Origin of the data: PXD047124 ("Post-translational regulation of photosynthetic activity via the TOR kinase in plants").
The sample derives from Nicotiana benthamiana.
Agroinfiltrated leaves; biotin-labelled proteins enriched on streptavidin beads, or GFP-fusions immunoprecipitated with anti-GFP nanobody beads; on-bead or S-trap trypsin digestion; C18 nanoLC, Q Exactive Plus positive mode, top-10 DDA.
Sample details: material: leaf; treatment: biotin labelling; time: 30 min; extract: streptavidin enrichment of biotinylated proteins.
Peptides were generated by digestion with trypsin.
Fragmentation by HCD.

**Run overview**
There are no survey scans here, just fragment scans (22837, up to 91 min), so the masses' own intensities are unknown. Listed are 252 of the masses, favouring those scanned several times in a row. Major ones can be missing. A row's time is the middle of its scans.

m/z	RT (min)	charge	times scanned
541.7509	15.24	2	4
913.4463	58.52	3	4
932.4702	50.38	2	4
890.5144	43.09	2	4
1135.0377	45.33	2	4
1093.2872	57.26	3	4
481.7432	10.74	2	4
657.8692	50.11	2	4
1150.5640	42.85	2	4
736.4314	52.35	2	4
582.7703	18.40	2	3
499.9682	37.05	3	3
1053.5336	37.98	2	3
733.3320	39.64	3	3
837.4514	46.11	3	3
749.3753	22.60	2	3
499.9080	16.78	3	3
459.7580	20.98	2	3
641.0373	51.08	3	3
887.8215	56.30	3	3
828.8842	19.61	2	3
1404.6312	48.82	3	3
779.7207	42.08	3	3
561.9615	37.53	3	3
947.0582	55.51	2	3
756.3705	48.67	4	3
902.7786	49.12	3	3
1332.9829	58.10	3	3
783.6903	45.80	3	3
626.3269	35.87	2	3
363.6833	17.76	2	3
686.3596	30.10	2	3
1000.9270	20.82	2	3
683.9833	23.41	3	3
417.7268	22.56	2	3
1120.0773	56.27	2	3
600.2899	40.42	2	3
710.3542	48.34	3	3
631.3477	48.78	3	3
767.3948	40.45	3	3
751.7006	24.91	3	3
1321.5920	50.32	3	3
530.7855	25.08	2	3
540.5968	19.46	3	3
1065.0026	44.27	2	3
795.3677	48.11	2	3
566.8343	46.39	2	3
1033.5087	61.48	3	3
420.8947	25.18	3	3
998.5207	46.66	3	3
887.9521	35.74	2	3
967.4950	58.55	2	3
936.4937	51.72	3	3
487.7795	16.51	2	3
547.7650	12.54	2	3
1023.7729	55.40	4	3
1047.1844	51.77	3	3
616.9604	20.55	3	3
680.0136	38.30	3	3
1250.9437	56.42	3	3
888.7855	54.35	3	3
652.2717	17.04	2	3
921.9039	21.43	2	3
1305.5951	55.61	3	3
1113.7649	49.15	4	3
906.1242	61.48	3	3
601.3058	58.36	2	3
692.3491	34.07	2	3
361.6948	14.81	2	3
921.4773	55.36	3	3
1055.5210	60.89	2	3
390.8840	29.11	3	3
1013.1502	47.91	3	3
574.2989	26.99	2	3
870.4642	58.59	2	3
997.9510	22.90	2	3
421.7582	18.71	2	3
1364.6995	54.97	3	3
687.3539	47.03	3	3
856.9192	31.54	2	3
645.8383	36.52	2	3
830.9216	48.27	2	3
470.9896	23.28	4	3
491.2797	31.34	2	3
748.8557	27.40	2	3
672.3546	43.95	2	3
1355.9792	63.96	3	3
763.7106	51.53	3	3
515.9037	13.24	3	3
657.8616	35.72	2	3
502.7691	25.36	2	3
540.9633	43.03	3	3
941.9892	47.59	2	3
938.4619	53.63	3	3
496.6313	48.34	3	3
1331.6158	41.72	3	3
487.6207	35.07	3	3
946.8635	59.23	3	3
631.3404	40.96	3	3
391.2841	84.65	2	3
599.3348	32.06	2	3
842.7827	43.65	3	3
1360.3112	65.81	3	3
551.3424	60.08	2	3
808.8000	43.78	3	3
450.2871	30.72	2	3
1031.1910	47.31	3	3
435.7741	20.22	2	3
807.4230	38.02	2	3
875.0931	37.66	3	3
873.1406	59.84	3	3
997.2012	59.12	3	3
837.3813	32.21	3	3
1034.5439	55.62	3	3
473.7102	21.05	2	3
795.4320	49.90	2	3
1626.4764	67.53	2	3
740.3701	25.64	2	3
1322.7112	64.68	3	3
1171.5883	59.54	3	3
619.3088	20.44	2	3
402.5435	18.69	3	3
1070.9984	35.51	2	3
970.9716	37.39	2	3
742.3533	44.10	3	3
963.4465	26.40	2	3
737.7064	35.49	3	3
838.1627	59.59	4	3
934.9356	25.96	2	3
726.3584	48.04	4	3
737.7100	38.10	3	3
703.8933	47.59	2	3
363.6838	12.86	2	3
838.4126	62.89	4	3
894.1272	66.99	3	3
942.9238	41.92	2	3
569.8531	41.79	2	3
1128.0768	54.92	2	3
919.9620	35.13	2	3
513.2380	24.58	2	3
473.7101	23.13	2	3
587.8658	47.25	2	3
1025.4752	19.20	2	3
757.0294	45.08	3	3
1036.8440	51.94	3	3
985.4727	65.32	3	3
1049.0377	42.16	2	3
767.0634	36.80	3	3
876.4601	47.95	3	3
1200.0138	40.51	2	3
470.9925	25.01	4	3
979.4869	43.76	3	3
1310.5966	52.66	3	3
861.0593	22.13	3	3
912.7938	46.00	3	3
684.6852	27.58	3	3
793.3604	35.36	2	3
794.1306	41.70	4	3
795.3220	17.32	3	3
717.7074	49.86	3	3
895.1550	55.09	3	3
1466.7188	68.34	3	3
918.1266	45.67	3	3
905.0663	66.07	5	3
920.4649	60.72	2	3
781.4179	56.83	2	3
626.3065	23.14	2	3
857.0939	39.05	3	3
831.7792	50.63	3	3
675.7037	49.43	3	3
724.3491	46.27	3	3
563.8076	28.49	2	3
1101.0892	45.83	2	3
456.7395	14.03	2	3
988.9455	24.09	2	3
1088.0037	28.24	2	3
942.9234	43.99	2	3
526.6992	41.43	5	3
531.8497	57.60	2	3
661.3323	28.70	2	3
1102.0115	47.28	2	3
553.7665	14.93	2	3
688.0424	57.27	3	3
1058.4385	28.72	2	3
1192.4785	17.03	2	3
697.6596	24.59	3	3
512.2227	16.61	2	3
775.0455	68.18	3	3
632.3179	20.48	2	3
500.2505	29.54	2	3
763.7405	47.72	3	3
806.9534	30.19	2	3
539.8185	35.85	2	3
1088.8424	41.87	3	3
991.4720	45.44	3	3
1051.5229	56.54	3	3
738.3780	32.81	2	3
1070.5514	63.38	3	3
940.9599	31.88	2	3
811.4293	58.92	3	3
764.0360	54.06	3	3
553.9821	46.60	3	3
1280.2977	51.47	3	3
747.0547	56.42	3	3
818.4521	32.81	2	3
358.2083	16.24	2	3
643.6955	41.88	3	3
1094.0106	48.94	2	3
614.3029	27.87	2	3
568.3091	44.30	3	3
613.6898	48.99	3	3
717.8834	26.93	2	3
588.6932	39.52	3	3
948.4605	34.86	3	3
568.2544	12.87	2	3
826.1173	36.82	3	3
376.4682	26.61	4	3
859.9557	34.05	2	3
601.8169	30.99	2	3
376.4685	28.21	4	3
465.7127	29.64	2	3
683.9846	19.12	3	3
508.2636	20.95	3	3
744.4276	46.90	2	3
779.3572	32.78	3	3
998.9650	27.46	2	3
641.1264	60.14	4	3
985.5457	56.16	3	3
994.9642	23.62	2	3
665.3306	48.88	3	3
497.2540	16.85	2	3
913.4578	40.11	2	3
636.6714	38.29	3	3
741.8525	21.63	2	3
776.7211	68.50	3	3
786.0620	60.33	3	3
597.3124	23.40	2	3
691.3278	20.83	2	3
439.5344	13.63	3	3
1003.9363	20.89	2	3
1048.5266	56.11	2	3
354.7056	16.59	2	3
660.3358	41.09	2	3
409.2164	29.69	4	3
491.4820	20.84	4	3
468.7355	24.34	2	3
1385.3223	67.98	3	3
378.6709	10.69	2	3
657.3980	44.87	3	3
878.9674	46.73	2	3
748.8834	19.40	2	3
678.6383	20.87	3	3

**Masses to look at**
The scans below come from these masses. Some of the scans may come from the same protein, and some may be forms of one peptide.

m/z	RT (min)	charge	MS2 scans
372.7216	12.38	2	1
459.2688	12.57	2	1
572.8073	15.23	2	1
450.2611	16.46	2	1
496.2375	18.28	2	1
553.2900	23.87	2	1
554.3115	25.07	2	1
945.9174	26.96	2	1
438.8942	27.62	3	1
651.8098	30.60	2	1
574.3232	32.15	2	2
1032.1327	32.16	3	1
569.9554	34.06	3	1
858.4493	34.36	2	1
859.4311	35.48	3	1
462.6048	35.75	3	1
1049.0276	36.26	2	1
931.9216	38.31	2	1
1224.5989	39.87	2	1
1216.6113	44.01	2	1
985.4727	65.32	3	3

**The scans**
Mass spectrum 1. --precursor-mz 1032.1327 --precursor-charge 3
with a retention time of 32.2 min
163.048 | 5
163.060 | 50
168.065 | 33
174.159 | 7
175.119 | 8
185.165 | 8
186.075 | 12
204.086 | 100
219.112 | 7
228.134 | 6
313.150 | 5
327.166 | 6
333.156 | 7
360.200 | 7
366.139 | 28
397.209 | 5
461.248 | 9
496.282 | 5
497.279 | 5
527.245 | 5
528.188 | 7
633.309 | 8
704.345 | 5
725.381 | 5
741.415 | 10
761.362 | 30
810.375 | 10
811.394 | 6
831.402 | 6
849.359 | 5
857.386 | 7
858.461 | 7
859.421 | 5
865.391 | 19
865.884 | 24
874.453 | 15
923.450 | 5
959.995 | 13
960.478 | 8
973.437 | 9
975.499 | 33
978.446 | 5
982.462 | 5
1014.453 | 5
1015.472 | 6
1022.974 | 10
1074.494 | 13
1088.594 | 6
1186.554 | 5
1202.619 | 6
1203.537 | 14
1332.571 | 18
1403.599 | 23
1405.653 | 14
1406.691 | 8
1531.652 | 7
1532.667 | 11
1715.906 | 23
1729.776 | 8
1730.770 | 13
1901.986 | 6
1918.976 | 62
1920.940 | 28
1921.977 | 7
Annotation:
y5: 633.309
y6 +A: 704.345
y7 +G: 761.362
y8 +L: 874.453
y9 +T: 975.499
y11 +NI: 1202.619
b7: 741.415
b4-18: 397.209
a2: 185.165
HexNAc-2H2O oxonium: 168.065
HexNAc-H2O oxonium: 186.075
HexNAc oxonium: 204.086
HexHexNAc oxonium: 366.139
Hex2HexNAc oxonium: 528.188
Y0(2+): 858.461
Y1(2+): 959.995
Y0: 1715.906
Y1: 1918.976
int NI: 228.134
Candidates, best first: {"VIDSVN[+1378.4757]ITLGAEDELK": 0.90}

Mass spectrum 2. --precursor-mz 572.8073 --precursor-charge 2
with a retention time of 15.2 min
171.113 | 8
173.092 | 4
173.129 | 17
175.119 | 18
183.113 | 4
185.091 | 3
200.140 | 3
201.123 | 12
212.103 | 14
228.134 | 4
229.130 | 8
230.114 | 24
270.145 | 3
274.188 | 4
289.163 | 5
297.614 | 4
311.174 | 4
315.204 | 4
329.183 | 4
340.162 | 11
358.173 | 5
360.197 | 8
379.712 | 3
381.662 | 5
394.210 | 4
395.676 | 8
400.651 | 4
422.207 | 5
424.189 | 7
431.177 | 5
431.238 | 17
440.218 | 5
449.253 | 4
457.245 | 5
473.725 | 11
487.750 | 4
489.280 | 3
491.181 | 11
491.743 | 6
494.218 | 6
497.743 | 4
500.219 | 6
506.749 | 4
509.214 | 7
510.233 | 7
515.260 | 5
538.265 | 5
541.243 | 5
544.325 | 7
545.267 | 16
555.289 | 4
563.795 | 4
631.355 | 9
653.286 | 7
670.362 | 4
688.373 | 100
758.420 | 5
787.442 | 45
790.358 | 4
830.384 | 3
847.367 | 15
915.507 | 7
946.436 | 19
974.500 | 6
Annotation:
y1 +R: 175.119
y3 +GG: 289.163
y4 +A: 360.197
y5 +A: 431.238
y6 +I: 544.325
y7 +S: 631.355
y8 +G: 688.373
y9 +V: 787.442
y10 +Q: 915.507
b3 +GAT: 230.114
b4 +Q: 358.173
b5 +V: 457.245
y8-18: 670.362
y10-18(2+): 449.253
b3-18: 212.103
b4-18: 340.162
b5-17: 440.218
precursor-18(2+): 563.795
int AT: 173.092
int SI-28: 173.129
int SI-18: 183.113
int QV-28: 200.140
int SI: 201.123
int QV: 228.134
int TQV-18: 311.174
int TQV: 329.183
Candidates, best first: {"GATQVGSIAAGGR": 0.99}

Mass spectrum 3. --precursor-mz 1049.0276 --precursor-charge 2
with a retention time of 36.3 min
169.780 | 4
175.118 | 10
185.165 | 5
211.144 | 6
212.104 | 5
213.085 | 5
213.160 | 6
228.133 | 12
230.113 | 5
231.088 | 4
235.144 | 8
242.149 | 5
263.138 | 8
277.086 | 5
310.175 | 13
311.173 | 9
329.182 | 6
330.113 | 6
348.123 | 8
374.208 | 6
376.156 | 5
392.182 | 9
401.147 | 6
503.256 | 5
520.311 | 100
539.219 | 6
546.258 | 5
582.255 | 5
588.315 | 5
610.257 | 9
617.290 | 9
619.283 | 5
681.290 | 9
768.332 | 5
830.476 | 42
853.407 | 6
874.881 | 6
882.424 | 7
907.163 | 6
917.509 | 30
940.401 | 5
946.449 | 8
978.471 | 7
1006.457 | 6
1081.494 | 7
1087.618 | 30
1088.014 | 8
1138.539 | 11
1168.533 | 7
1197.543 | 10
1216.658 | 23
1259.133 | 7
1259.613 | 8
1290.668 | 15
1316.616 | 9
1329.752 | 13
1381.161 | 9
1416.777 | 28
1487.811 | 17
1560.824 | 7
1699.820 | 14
Annotation:
y2 +YK: 310.175
y4 +PL: 520.311
y7 +PNV: 830.476
y8 +S: 917.509
y10 +GL: 1087.618
y11 +E: 1216.658
y12 +L: 1329.752
y13 +S: 1416.777
y14 +A: 1487.811
b2 +YV: 263.138
b3 +E: 392.182
b4 +M[+15.9949]: 539.219
b5 +A: 610.257
b6 +A: 681.290
b7 +S: 768.332
b5-64: 546.258
b6-64: 617.290
b9-64: 946.449
a2: 235.144
int PL: 211.144
int PN: 212.104
int AAS: 230.113
int EM[+15.9949]: 277.086
int PNV: 311.173
int EM[+15.9949]A-18: 330.113
int EM[+15.9949]A: 348.123
int PLY: 374.208
int VEM[+15.9949]: 376.156
Candidates, best first: {"YVEM[+15.9949]AASLEGLSPNVPLYK": 0.99}

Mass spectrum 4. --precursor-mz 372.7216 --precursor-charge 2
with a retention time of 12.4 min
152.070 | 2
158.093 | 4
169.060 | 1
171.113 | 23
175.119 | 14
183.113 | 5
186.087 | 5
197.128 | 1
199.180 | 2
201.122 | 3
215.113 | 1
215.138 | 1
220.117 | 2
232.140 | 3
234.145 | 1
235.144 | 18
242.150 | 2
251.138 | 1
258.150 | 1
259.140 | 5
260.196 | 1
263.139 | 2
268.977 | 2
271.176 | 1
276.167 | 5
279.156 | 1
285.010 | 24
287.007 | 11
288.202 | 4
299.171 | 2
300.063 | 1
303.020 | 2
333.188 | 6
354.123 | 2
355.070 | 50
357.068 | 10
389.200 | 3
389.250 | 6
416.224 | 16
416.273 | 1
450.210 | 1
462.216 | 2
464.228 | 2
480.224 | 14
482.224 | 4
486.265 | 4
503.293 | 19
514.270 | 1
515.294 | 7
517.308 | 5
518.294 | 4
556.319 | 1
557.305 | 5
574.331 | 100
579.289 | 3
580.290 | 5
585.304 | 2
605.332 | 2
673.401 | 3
Annotation:
y1 +R: 175.119
y2 +T: 276.167
y3 +L: 389.250
y4 +N: 503.293
y5 +A: 574.331
y6 +V: 673.401
b2 +AV: 171.113
b3 +A: 242.150
y1-17: 158.093
y2-17: 259.140
y4-17: 486.265
y5-18: 556.319
y5-17: 557.305
y5-17(2+): 279.156
int AN: 186.087
int LT-18: 197.128
int LT: 215.138
int ANL: 299.171
Candidates, best first: {"AVANLTR": 0.99}

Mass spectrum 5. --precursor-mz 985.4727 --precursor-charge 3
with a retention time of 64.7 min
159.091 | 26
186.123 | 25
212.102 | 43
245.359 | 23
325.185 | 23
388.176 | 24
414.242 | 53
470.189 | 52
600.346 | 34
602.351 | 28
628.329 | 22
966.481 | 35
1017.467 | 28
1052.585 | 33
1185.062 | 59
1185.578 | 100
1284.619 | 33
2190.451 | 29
Annotation: no ion series assigned
Candidates, best first: no confident match

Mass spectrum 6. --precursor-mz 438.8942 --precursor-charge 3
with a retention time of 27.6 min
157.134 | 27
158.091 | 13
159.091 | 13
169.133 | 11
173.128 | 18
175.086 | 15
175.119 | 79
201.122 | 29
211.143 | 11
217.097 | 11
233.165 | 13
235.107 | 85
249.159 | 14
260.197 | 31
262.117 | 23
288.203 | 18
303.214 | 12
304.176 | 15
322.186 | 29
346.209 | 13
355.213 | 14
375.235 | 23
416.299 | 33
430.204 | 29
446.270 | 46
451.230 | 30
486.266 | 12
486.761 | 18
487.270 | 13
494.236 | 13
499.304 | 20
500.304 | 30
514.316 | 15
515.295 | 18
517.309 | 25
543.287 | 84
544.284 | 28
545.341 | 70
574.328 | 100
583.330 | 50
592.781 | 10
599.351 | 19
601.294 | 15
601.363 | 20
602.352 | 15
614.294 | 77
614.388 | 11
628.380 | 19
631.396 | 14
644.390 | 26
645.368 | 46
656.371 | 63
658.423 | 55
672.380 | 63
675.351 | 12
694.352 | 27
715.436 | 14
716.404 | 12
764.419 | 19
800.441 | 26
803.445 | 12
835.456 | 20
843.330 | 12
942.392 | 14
Annotation:
y2 +LK: 260.197
y6: 764.419
y7 +A: 835.456
y8(2+) +H: 486.761
y10(2+) +ND: 601.294
y10-17(2+): 592.781
Candidates, best first: {"LNDHAFEEVLK": 0.90}

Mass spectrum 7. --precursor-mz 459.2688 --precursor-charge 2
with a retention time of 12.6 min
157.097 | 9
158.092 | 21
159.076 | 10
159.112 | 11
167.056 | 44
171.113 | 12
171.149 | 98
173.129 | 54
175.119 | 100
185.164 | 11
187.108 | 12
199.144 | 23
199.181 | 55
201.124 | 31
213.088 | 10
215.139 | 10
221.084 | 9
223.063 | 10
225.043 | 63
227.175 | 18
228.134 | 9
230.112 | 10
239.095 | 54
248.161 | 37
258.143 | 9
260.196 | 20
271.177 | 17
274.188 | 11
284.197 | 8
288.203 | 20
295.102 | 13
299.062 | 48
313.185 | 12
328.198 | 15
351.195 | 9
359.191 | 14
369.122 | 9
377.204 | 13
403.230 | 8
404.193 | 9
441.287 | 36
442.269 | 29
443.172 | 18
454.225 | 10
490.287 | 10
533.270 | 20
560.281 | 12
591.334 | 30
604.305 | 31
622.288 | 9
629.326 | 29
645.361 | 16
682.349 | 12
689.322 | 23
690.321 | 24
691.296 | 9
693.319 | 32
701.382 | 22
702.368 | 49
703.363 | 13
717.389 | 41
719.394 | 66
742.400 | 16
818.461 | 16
Annotation:
y2 +TK: 248.161
y3 +E: 377.204
y4 +L: 490.287
y5 +T: 591.334
y6 +Q: 719.394
y7 +V: 818.461
b2 +VV: 199.144
y3-18: 359.191
y6-18: 701.382
y6-17: 702.368
y6-18(2+): 351.195
a2: 171.149
int VQTL: 442.269
Candidates, best first: {"VVQTLETK": 0.99}

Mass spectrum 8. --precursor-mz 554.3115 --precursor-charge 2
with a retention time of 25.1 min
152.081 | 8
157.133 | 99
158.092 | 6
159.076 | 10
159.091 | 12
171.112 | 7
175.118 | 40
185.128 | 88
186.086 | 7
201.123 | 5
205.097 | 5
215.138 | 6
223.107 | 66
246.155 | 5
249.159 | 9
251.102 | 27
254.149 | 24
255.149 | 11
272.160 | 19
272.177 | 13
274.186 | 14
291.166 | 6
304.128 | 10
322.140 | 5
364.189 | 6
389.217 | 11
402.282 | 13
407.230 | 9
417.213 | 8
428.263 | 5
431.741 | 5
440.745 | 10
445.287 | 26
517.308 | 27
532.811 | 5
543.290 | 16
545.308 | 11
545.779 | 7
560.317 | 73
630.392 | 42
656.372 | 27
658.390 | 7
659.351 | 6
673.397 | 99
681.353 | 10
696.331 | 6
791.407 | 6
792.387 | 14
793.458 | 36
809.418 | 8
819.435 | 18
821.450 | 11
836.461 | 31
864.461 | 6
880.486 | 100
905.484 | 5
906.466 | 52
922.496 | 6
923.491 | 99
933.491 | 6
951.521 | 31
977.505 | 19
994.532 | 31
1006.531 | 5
Annotation:
y3 +YPK: 407.230
y7: 836.461
y8 +S: 923.491
y9 +A: 994.532
b2 +IA: 185.128
b3 +S: 272.160
b8: 864.461
y3-18: 389.217
y7-17: 819.435
y8-18: 905.484
y8-17: 906.466
y9-17: 977.505
b3-18: 254.149
a2: 157.133
precursor-18(2+): 545.308
Candidates, best first: {"IASTTARYPK": 0.85}

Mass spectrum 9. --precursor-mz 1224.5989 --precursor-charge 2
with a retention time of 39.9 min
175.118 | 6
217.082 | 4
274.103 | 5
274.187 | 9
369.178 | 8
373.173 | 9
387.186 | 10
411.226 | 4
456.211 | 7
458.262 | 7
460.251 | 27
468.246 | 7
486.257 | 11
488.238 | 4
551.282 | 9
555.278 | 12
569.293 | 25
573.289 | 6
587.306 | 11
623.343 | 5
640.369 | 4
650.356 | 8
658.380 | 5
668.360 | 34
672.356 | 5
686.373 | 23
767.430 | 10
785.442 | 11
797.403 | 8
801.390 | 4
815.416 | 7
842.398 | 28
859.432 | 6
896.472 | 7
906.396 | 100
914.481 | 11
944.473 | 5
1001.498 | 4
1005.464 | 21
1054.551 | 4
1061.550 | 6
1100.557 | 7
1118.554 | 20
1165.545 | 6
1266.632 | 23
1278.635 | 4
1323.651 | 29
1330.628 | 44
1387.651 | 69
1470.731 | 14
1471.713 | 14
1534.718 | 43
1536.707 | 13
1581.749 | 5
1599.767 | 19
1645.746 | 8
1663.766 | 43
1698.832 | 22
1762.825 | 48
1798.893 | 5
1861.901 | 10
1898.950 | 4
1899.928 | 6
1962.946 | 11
Annotation:
y1 +R: 175.118
y2 +V: 274.187
y4 +GE: 460.251
y8: 906.396
y9 +V: 1005.464
y13: 1387.651
y14 +F: 1534.718
y15 +E: 1663.766
y16 +V: 1762.825
y17 +V: 1861.901
y18 +T: 1962.946
b4: 387.186
b5 +V: 486.257
b6 +T: 587.306
b7 +V: 686.373
b8 +V: 785.442
b9 +E: 914.481
b10 +F: 1061.550
y8-64: 842.398
y10-64: 1054.551
y12-64: 1266.632
y13-64: 1323.651
y15-64: 1599.767
y15-18: 1645.746
y16-64: 1698.832
y18-64: 1898.950
b4-18: 369.178
b5-18: 468.246
b6-18: 569.293
b7-18: 668.360
b8-18: 767.430
b9-18: 896.472
b11-18: 1100.557
a5: 458.262
a7: 658.380
int SE: 217.082
int GSE: 274.103
int GSEV: 373.173
Candidates, best first: {"LGSEVTVVEFGPDIVPSM[+15.9949]DGEVR": 0.99}

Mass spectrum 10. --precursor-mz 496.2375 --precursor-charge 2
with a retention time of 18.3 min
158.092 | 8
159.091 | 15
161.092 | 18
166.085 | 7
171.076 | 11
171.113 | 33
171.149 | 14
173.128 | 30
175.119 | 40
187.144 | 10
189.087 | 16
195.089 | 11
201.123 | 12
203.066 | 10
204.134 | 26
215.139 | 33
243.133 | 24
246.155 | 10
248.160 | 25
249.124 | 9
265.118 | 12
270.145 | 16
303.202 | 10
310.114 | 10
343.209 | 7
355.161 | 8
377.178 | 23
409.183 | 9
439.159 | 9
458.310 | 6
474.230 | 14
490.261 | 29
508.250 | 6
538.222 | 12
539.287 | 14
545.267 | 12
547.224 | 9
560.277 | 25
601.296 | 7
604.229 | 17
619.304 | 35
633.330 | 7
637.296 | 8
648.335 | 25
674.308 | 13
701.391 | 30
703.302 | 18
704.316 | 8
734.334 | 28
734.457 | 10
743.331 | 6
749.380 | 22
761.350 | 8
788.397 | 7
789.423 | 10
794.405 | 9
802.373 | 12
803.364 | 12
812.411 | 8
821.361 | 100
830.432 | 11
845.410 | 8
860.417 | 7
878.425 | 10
Annotation:
y1 +R: 175.119
y3 +SD: 377.178
y4 +I: 490.261
y5 +E: 619.304
y6 +D: 734.334
y7 +S: 821.361
b2 +GL: 171.113
y1-17: 158.092
y5-18: 601.296
b4-18: 355.161
Candidates, best first: {"GLSDEISDR": 0.99}

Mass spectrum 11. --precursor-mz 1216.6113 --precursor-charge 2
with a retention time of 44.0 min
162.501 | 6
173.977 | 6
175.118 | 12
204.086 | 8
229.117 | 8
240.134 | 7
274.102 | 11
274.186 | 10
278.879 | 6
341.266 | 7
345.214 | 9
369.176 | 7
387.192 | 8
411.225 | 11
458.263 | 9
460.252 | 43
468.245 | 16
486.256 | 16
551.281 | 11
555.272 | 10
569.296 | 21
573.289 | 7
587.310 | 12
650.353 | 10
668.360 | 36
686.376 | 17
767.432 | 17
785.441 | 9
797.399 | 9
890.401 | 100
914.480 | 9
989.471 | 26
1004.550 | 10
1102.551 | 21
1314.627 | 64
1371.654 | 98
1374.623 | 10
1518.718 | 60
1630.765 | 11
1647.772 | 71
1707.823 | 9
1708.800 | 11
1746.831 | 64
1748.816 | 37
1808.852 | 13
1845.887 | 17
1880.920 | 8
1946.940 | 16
Annotation:
y1 +R: 175.118
y2 +V: 274.186
y4 +GE: 460.252
y8: 890.401
y9 +V: 989.471
y10 +I: 1102.551
y12 +PD: 1314.627
y13 +G: 1371.654
y14 +F: 1518.718
y15 +E: 1647.772
y16 +V: 1746.831
y17 +V: 1845.887
y18 +T: 1946.940
b4: 387.192
b5 +V: 486.256
b6 +T: 587.310
b7 +V: 686.376
b8 +V: 785.441
b9 +E: 914.480
y15-17: 1630.765
b3-18: 240.134
b4-18: 369.176
b5-18: 468.245
b6-18: 569.296
b7-18: 668.360
b8-18: 767.432
a5: 458.263
int EV: 229.117
int GSE: 274.102
Candidates, best first: {"LGSEVTVVEFGPDIVPAM[+15.9949]DGEVR": 0.80, "LGSEVTVVEFGPDIVPSMDGEVR": 0.10}
The evidence is split between these peptides.

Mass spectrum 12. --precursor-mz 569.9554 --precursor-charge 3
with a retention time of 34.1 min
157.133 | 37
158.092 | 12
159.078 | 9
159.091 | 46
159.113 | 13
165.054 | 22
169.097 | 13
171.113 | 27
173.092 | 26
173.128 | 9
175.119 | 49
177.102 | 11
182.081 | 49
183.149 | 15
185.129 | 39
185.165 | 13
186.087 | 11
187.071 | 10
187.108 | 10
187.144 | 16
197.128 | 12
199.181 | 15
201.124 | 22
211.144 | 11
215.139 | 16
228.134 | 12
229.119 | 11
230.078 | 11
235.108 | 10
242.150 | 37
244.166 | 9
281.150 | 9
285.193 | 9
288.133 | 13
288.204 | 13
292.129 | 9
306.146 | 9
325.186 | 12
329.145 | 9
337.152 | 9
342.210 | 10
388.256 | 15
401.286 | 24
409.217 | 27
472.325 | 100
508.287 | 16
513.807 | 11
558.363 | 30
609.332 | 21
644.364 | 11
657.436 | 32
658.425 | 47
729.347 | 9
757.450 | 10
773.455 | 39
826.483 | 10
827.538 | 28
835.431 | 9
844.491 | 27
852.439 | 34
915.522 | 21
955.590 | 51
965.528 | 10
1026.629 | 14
Annotation:
y1 +R: 175.119
y2 +I: 288.204
y3 +L: 401.286
y4 +A: 472.325
y6 +SV: 658.425
y7 +D: 773.455
y8 +A: 844.491
y9 +A: 915.522
b2 +GL: 171.113
y1-17: 158.092
y8-18: 826.483
int YAA: 306.146
Candidates, best first: {"GLNDETYAADSVALIR": 0.99}

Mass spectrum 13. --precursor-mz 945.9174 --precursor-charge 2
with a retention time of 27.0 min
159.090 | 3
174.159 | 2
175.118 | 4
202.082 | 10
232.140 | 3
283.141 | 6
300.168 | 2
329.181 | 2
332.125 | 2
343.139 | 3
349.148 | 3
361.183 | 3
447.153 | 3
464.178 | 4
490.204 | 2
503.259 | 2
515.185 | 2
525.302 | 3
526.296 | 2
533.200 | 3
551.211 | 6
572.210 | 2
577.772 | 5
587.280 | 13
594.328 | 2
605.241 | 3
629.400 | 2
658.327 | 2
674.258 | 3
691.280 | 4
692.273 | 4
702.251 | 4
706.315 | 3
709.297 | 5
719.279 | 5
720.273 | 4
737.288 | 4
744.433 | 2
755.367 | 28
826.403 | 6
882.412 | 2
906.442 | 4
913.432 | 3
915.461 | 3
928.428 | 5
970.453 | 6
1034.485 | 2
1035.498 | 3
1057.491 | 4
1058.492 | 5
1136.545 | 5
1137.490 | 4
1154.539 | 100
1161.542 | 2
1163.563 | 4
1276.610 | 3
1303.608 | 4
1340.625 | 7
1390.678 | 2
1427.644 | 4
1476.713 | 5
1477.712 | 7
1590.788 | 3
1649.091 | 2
Annotation:
y1 +R: 175.118
y2 +G: 232.140
y3 +E: 361.183
y5 +PE: 587.280
y6 +A: 658.327
y7 +P: 755.367
y8 +A: 826.403
y9 +S: 913.432
y10 +G: 970.453
y11 +S: 1057.491
y12 +P: 1154.539
y12(2+): 577.772
y13 +W: 1340.625
y14 +S: 1427.644
b2 +SN: 202.082
b3 +F: 349.148
b4 +D: 464.178
b5 +S: 551.211
b6 +W: 737.288
y12-18: 1136.545
b3-17: 332.125
b4-17: 447.153
b5-18: 533.200
b6-18: 719.279
b6-17: 720.273
a6: 709.297
imm W: 159.090
Candidates, best first: {"SNFDSWPSGSAPAPEEGR": 0.99}

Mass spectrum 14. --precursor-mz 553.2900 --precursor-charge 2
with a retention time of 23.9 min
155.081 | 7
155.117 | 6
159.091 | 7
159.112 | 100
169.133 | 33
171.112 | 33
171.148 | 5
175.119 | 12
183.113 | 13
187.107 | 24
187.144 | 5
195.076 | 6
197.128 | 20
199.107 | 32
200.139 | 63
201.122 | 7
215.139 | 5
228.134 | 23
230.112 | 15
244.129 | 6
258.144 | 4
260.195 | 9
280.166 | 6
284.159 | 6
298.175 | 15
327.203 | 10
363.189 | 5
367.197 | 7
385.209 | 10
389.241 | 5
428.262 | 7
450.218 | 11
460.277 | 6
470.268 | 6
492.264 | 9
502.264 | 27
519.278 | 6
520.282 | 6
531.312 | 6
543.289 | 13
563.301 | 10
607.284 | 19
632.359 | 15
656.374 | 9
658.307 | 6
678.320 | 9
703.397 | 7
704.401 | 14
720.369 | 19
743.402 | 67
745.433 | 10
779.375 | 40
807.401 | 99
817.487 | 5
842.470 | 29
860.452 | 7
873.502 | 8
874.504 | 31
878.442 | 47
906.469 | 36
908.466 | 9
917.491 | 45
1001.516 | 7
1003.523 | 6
Annotation:
y3 +SEK: 363.189
y4 +S: 450.218
y5 +I: 563.301
y6 +D: 678.320
y7 +T: 779.375
y8 +V: 878.442
b2 +NL: 228.134
b3 +V: 327.203
b7: 743.402
y2-18: 258.144
a2: 200.139
Candidates, best first: {"NLVTDISSEK": 0.95}
Probable co-eluting peptide: TPVSLDM[+15.9949]LGR (2+, m/z 552.79): y1 175.119, b2 199.107, b3 298.175, b4 385.209, y5 607.284, y6 720.369, y7 807.401, y8 906.469, y9 1003.523

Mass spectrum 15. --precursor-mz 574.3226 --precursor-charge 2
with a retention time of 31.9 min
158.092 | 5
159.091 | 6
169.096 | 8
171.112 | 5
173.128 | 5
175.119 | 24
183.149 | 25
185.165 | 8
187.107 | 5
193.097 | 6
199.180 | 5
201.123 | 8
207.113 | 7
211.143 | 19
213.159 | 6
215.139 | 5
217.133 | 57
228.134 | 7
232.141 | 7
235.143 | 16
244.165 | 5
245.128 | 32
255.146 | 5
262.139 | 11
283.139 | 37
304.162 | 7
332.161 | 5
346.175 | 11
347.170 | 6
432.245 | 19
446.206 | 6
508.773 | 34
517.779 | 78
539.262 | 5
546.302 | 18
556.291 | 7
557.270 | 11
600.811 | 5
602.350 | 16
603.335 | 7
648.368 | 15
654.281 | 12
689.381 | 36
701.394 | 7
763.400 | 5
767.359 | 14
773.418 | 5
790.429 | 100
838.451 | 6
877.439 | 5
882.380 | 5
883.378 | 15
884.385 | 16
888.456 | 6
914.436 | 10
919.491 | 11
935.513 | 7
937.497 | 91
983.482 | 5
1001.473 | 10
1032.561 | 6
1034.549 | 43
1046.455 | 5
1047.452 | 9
Annotation:
y2 +DK: 262.139
y4 +GL: 432.245
y6 +GL: 602.350
y7 +S: 689.381
y8 +T: 790.429
y9 +F: 937.497
y10 +P: 1034.549
y10(2+): 517.779
b2 +IP: 211.143
b8: 773.418
y9-18: 919.491
y10-18(2+): 508.773
a2: 183.149
int GL: 171.112
int PF-28: 217.133
int GLG: 228.134
int PF: 245.128
int PFT: 346.175
Candidates, best first: {"IPFTSGLGLDK": 0.99}

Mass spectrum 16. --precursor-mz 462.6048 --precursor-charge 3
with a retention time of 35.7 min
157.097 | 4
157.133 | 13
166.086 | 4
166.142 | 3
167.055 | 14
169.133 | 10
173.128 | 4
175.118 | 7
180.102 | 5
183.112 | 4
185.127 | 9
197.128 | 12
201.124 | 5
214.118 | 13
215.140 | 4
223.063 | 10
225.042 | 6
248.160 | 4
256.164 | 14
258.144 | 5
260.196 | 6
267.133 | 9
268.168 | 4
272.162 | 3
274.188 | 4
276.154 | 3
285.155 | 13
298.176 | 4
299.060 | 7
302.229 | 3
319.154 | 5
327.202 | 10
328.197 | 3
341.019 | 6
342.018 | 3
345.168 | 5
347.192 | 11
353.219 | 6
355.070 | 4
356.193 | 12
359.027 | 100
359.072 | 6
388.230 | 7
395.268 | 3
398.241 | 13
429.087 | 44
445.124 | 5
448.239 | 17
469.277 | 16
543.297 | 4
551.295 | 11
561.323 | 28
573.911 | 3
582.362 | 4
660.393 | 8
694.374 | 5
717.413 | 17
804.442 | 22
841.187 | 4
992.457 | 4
Annotation:
y2 +EK: 276.154
y3 +A: 347.192
y4 +T: 448.239
y5 +L: 561.323
y6 +V: 660.393
y7 +G: 717.413
y8 +S: 804.442
b3 +AAA: 214.118
b4 +I: 327.202
b5 +A: 398.241
b6 +A: 469.277
b7 +L: 582.362
y2-18: 258.144
y5-18(2+): 272.162
int AAI: 256.164
Candidates, best first: {"AAAIAALSGVLTAEK": 0.99}

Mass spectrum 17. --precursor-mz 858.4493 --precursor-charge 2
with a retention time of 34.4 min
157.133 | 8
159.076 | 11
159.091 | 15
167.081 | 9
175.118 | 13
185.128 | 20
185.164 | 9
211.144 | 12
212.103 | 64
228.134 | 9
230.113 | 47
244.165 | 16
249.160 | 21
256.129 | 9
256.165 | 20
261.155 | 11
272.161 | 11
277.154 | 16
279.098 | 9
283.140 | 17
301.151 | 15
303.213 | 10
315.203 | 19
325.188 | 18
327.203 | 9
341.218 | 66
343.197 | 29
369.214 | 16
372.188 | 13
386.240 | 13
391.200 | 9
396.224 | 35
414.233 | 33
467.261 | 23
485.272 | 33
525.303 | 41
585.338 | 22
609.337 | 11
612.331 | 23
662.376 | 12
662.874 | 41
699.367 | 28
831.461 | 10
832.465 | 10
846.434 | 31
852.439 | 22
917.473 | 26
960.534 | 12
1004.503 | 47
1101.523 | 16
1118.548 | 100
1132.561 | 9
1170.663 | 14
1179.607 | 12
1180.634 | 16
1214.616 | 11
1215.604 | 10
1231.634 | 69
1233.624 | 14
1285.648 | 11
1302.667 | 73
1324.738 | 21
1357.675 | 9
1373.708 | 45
Annotation:
y2 +PK: 244.165
y3 +P: 341.218
y5 +PS: 525.303
y6 +S: 612.331
y7 +S: 699.367
y8 +F: 846.434
y9 +A: 917.473
y10 +S: 1004.503
y11 +N: 1118.548
y12 +L: 1231.634
y13 +A: 1302.667
y14 +A: 1373.708
b2 +AS: 159.076
b3 +A: 230.113
b4 +L: 343.197
b5 +A: 414.233
b6 +A: 485.272
y11-17: 1101.523
y13-17: 1285.648
b3-18: 212.103
b4-18: 325.188
b5-18: 396.224
b6-18: 467.261
b15-18: 1357.675
a4: 315.203
a5: 386.240
int AL-28: 157.133
int AL: 185.128
int LN: 228.134
int ALA: 256.165
int SAL: 272.161
int ALAA: 327.203
Candidates, best first: {"ASALAALNSAFSSPSPPK": 0.99}

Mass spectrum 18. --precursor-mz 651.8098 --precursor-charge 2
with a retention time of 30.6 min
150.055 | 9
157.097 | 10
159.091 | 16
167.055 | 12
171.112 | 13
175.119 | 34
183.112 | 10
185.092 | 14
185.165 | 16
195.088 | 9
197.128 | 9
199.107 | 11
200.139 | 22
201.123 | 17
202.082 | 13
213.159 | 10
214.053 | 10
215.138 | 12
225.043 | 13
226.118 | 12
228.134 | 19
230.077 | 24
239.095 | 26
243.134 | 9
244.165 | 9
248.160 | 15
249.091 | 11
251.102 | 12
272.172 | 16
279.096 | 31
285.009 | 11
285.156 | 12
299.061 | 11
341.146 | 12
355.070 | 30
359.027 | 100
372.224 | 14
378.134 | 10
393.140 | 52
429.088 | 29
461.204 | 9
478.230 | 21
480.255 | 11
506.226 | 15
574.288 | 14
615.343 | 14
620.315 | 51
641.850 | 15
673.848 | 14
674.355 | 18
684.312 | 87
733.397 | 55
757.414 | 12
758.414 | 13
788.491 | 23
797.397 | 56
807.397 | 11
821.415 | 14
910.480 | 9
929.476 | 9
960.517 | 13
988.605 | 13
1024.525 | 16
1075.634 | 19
Annotation:
y1 +R: 175.119
y4 +FGT: 480.255
y6 +GM[+15.9949]: 684.312
y7 +I: 797.397
y8 +L: 910.480
y9 +N: 1024.525
b2 +YD: 279.096
b3 +N: 393.140
b4 +L: 506.226
y6-64: 620.315
y7-64: 733.397
a2: 251.102
a4: 478.230
Candidates, best first: {"YDNLIGM[+15.9949]FGTR": 0.99}

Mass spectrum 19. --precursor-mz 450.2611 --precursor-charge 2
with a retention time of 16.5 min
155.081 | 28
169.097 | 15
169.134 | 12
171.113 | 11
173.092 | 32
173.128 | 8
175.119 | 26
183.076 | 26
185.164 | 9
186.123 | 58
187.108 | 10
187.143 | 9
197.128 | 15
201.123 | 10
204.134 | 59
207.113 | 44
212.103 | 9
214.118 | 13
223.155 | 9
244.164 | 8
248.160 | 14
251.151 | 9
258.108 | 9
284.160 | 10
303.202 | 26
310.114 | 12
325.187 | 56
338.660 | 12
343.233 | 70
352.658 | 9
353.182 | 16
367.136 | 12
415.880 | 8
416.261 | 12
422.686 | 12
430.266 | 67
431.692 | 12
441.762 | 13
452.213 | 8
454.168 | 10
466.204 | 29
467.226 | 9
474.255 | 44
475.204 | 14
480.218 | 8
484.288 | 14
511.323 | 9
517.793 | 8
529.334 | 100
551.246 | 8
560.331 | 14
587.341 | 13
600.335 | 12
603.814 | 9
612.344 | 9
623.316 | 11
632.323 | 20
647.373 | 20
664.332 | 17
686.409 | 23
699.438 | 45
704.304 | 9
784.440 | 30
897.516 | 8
Annotation:
y3 +PVK: 343.233
y4 +S: 430.266
y5 +V: 529.334
y7 +GI: 699.438
b3 +EAG: 258.108
y5-18: 511.323
b2-18: 183.076
b4-18: 353.182
a2: 173.092
int VSP: 284.160
Candidates, best first: {"EAGIVSPVK": 0.90}

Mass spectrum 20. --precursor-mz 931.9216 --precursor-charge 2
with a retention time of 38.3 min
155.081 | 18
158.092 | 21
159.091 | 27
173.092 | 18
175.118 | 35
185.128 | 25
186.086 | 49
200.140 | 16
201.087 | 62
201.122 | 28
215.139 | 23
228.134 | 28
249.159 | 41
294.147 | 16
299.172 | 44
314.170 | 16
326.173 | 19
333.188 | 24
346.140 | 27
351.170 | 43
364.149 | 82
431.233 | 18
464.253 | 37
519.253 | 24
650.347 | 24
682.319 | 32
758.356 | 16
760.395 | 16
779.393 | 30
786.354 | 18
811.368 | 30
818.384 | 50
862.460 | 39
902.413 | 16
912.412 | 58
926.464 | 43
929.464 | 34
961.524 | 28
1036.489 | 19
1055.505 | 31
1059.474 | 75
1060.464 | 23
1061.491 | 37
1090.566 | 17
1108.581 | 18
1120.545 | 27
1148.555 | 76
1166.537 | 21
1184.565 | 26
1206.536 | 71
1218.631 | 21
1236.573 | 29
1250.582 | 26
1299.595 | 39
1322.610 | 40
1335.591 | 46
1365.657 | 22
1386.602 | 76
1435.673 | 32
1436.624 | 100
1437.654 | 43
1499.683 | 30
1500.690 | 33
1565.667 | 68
Annotation:
y2 +M[+15.9949]K: 294.147
y3 +G: 351.170
y4 +L: 464.253
y6 +SV: 650.347
y7 +E: 779.393
y8 +F: 926.464
y9 +E: 1055.505
y10 +E: 1184.565
y11 +D: 1299.595
y12 +S: 1386.602
y13 +L: 1499.683
b2 +EA: 201.087
b3 +Y: 364.149
y8-64: 862.460
y9-18(2+): 519.253
y10-64: 1120.545
y10-18: 1166.537
y12-64: 1322.610
b3-18: 346.140
a2: 173.092
y13 M+1: 1500.690
Candidates, best first: {"EAYLSDEEFESVLGM[+15.9949]K": 0.99}

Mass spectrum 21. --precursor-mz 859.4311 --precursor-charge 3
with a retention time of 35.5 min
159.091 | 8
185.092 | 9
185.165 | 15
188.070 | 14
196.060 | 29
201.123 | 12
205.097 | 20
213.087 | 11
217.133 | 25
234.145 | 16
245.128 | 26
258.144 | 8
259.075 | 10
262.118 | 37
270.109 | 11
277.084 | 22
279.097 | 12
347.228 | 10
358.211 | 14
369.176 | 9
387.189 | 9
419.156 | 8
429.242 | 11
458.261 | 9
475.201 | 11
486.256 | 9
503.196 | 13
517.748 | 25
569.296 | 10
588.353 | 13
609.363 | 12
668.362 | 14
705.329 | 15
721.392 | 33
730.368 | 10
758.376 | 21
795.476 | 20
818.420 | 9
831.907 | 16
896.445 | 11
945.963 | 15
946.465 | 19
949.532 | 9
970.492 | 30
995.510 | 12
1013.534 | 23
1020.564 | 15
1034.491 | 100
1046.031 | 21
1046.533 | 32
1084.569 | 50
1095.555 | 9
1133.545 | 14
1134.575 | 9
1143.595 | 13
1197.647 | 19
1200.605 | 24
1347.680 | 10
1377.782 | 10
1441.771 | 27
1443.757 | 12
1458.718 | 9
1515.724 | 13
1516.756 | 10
Against scan 9, the neutral mass is about 128.09 Da heavier. Shared peaks include scan 9's b4 and b5. Moved by the same mass: scan 9's y4 to 588.353 (y5 here), y8 to 1034.491 (y9 here), y9 to 1133.545 (y10 here), y13 to 1515.724 (y14 here).
Annotation:
y5: 588.353
y9: 1034.491
y9(2+): 517.748
y10 +V: 1133.545
y13 +PDI: 1458.718
y14 +G: 1515.724
y14(2+): 758.376
y15(2+) +F: 831.907
y16(2+) +E: 896.445
y17(2+) +V: 945.963
y18(2+) +V: 995.510
y19(2+) +T: 1046.031
y20(2+) +V: 1095.555
b3 +LGS: 258.144
b4 +E: 387.189
b5 +V: 486.256
b14: 1443.757
y9-64: 970.492
b4-18: 369.176
b6-18: 569.296
b7-18: 668.362
a5: 458.261
int GPD: 270.109
y17(2+) M+1: 946.465
y19(2+) M+1: 1046.533
Candidates, best first: {"LGSEVTVVEFGPDIVPSM[+15.9949]DGEVRK": 0.90}
Probable co-eluting peptide: EM[+15.9949]PFIASM[+15.9949]GIYVISK (2+, m/z 859.43): y2 234.145, b2 277.084, y3 347.228, y5 609.363, b6 705.329, y9 1013.534, y10 1084.569, y11 1197.647, y13 1441.771

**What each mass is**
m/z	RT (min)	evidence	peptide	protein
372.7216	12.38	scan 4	AVANLTR	Dihydrolipoyl dehydrogenase (A0A1U7XQY7)
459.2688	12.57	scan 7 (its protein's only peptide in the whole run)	VVQTLETK	Serine-threonine kinase receptor-associated protein (A0A1U7V160) (rests on one peptide)
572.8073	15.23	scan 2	GATQVGSIAAGGR	Histidine--tRNA ligase, cytoplasmic (A0A1U7X183)
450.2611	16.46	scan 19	EAGIVSPVK	Cysteine proteinase 3 (A0A1U7W460)
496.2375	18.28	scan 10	GLSDEISDR	Histidine--tRNA ligase, cytoplasmic (A0A1U7X183)
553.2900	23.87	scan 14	NLVTDISSEK	alpha-amylase (A0A1S3ZN16)
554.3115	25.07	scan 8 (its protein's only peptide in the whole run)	IASTTARYPK	Uncharacterized protein LOC107827053 isoform X1 (A0AC58RZ23) (rests on one peptide)
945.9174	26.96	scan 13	SNFDSWPSGSAPAPEEGR	Villin-3-like (A0A1U7YCN8)
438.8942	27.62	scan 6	LNDHAFEEVLK	Sucrose synthase (A0A1U7XSQ6)
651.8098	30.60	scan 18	YDNLIGM[+15.9949]FGTR	Histidine--tRNA ligase, cytoplasmic (A0A1U7X183)
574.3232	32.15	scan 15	IPFTSGLGLDK	Dihydrolipoyl dehydrogenase (A0A1U7XQY7)
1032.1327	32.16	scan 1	VIDSVN[+1378.4757]ITLGAEDELK	Cysteine proteinase 3 (A0A1U7W460)
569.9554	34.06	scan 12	GLNDETYAADSVALIR	Villin-3-like (A0A1U7YCN8)
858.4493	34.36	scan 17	ASALAALNSAFSSPSPPK	Villin-3-like (A0A1U7YCN8)
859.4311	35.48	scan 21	LGSEVTVVEFGPDIVPSM[+15.9949]DGEVRK	Dihydrolipoyl dehydrogenase (A0A1U7XQY7)
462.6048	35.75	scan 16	AAAIAALSGVLTAEK	Villin-3-like (A0A1U7YCN8)
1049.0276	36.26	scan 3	YVEM[+15.9949]AASLEGLSPNVPLYK	Villin-3-like (A0A1U7YCN8)
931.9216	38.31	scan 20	EAYLSDEEFESVLGM[+15.9949]K	Villin-3-like (A0A1U7YCN8)
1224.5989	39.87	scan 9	LGSEVTVVEFGPDIVPSM[+15.9949]DGEVR	Dihydrolipoyl dehydrogenase (A0A1U7XQY7)
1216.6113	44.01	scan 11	LGSEVTVVEFGPDIVPAM[+15.9949]DGEVR (uncertain)	-
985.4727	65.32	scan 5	not assigned	-

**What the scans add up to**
- Scans 1 and 19: 2 peptides of Cysteine proteinase 3 (LOC104224819, A0A1U7W460, Nicotiana sylvestris). These scans cover residues 151-159 and 251-266 of its 360 residues.
- Scans 2, 10 and 18: 3 peptides of Histidine--tRNA ligase, cytoplasmic (LOC104232028, A0A1U7X183, Nicotiana sylvestris). These scans cover residues 624-632 and 709-732 of its 858 residues.
- Scans 3, 12, 13, 16, 17 and 20: 6 peptides of Villin-3-like (LOC104245759, A0A1U7YCN8, Nicotiana sylvestris). These scans cover residues 338-355, 507-522, 683-701, 759-776, 793-807 and 913-928 of its 950 residues.
- Scans 4, 9, 15 and 21: 4 peptides of Dihydrolipoyl dehydrogenase (LOC104240233, A0A1U7XQY7, Nicotiana sylvestris). These scans cover residues 128-134, 233-256 and 312-322 of its 504 residues.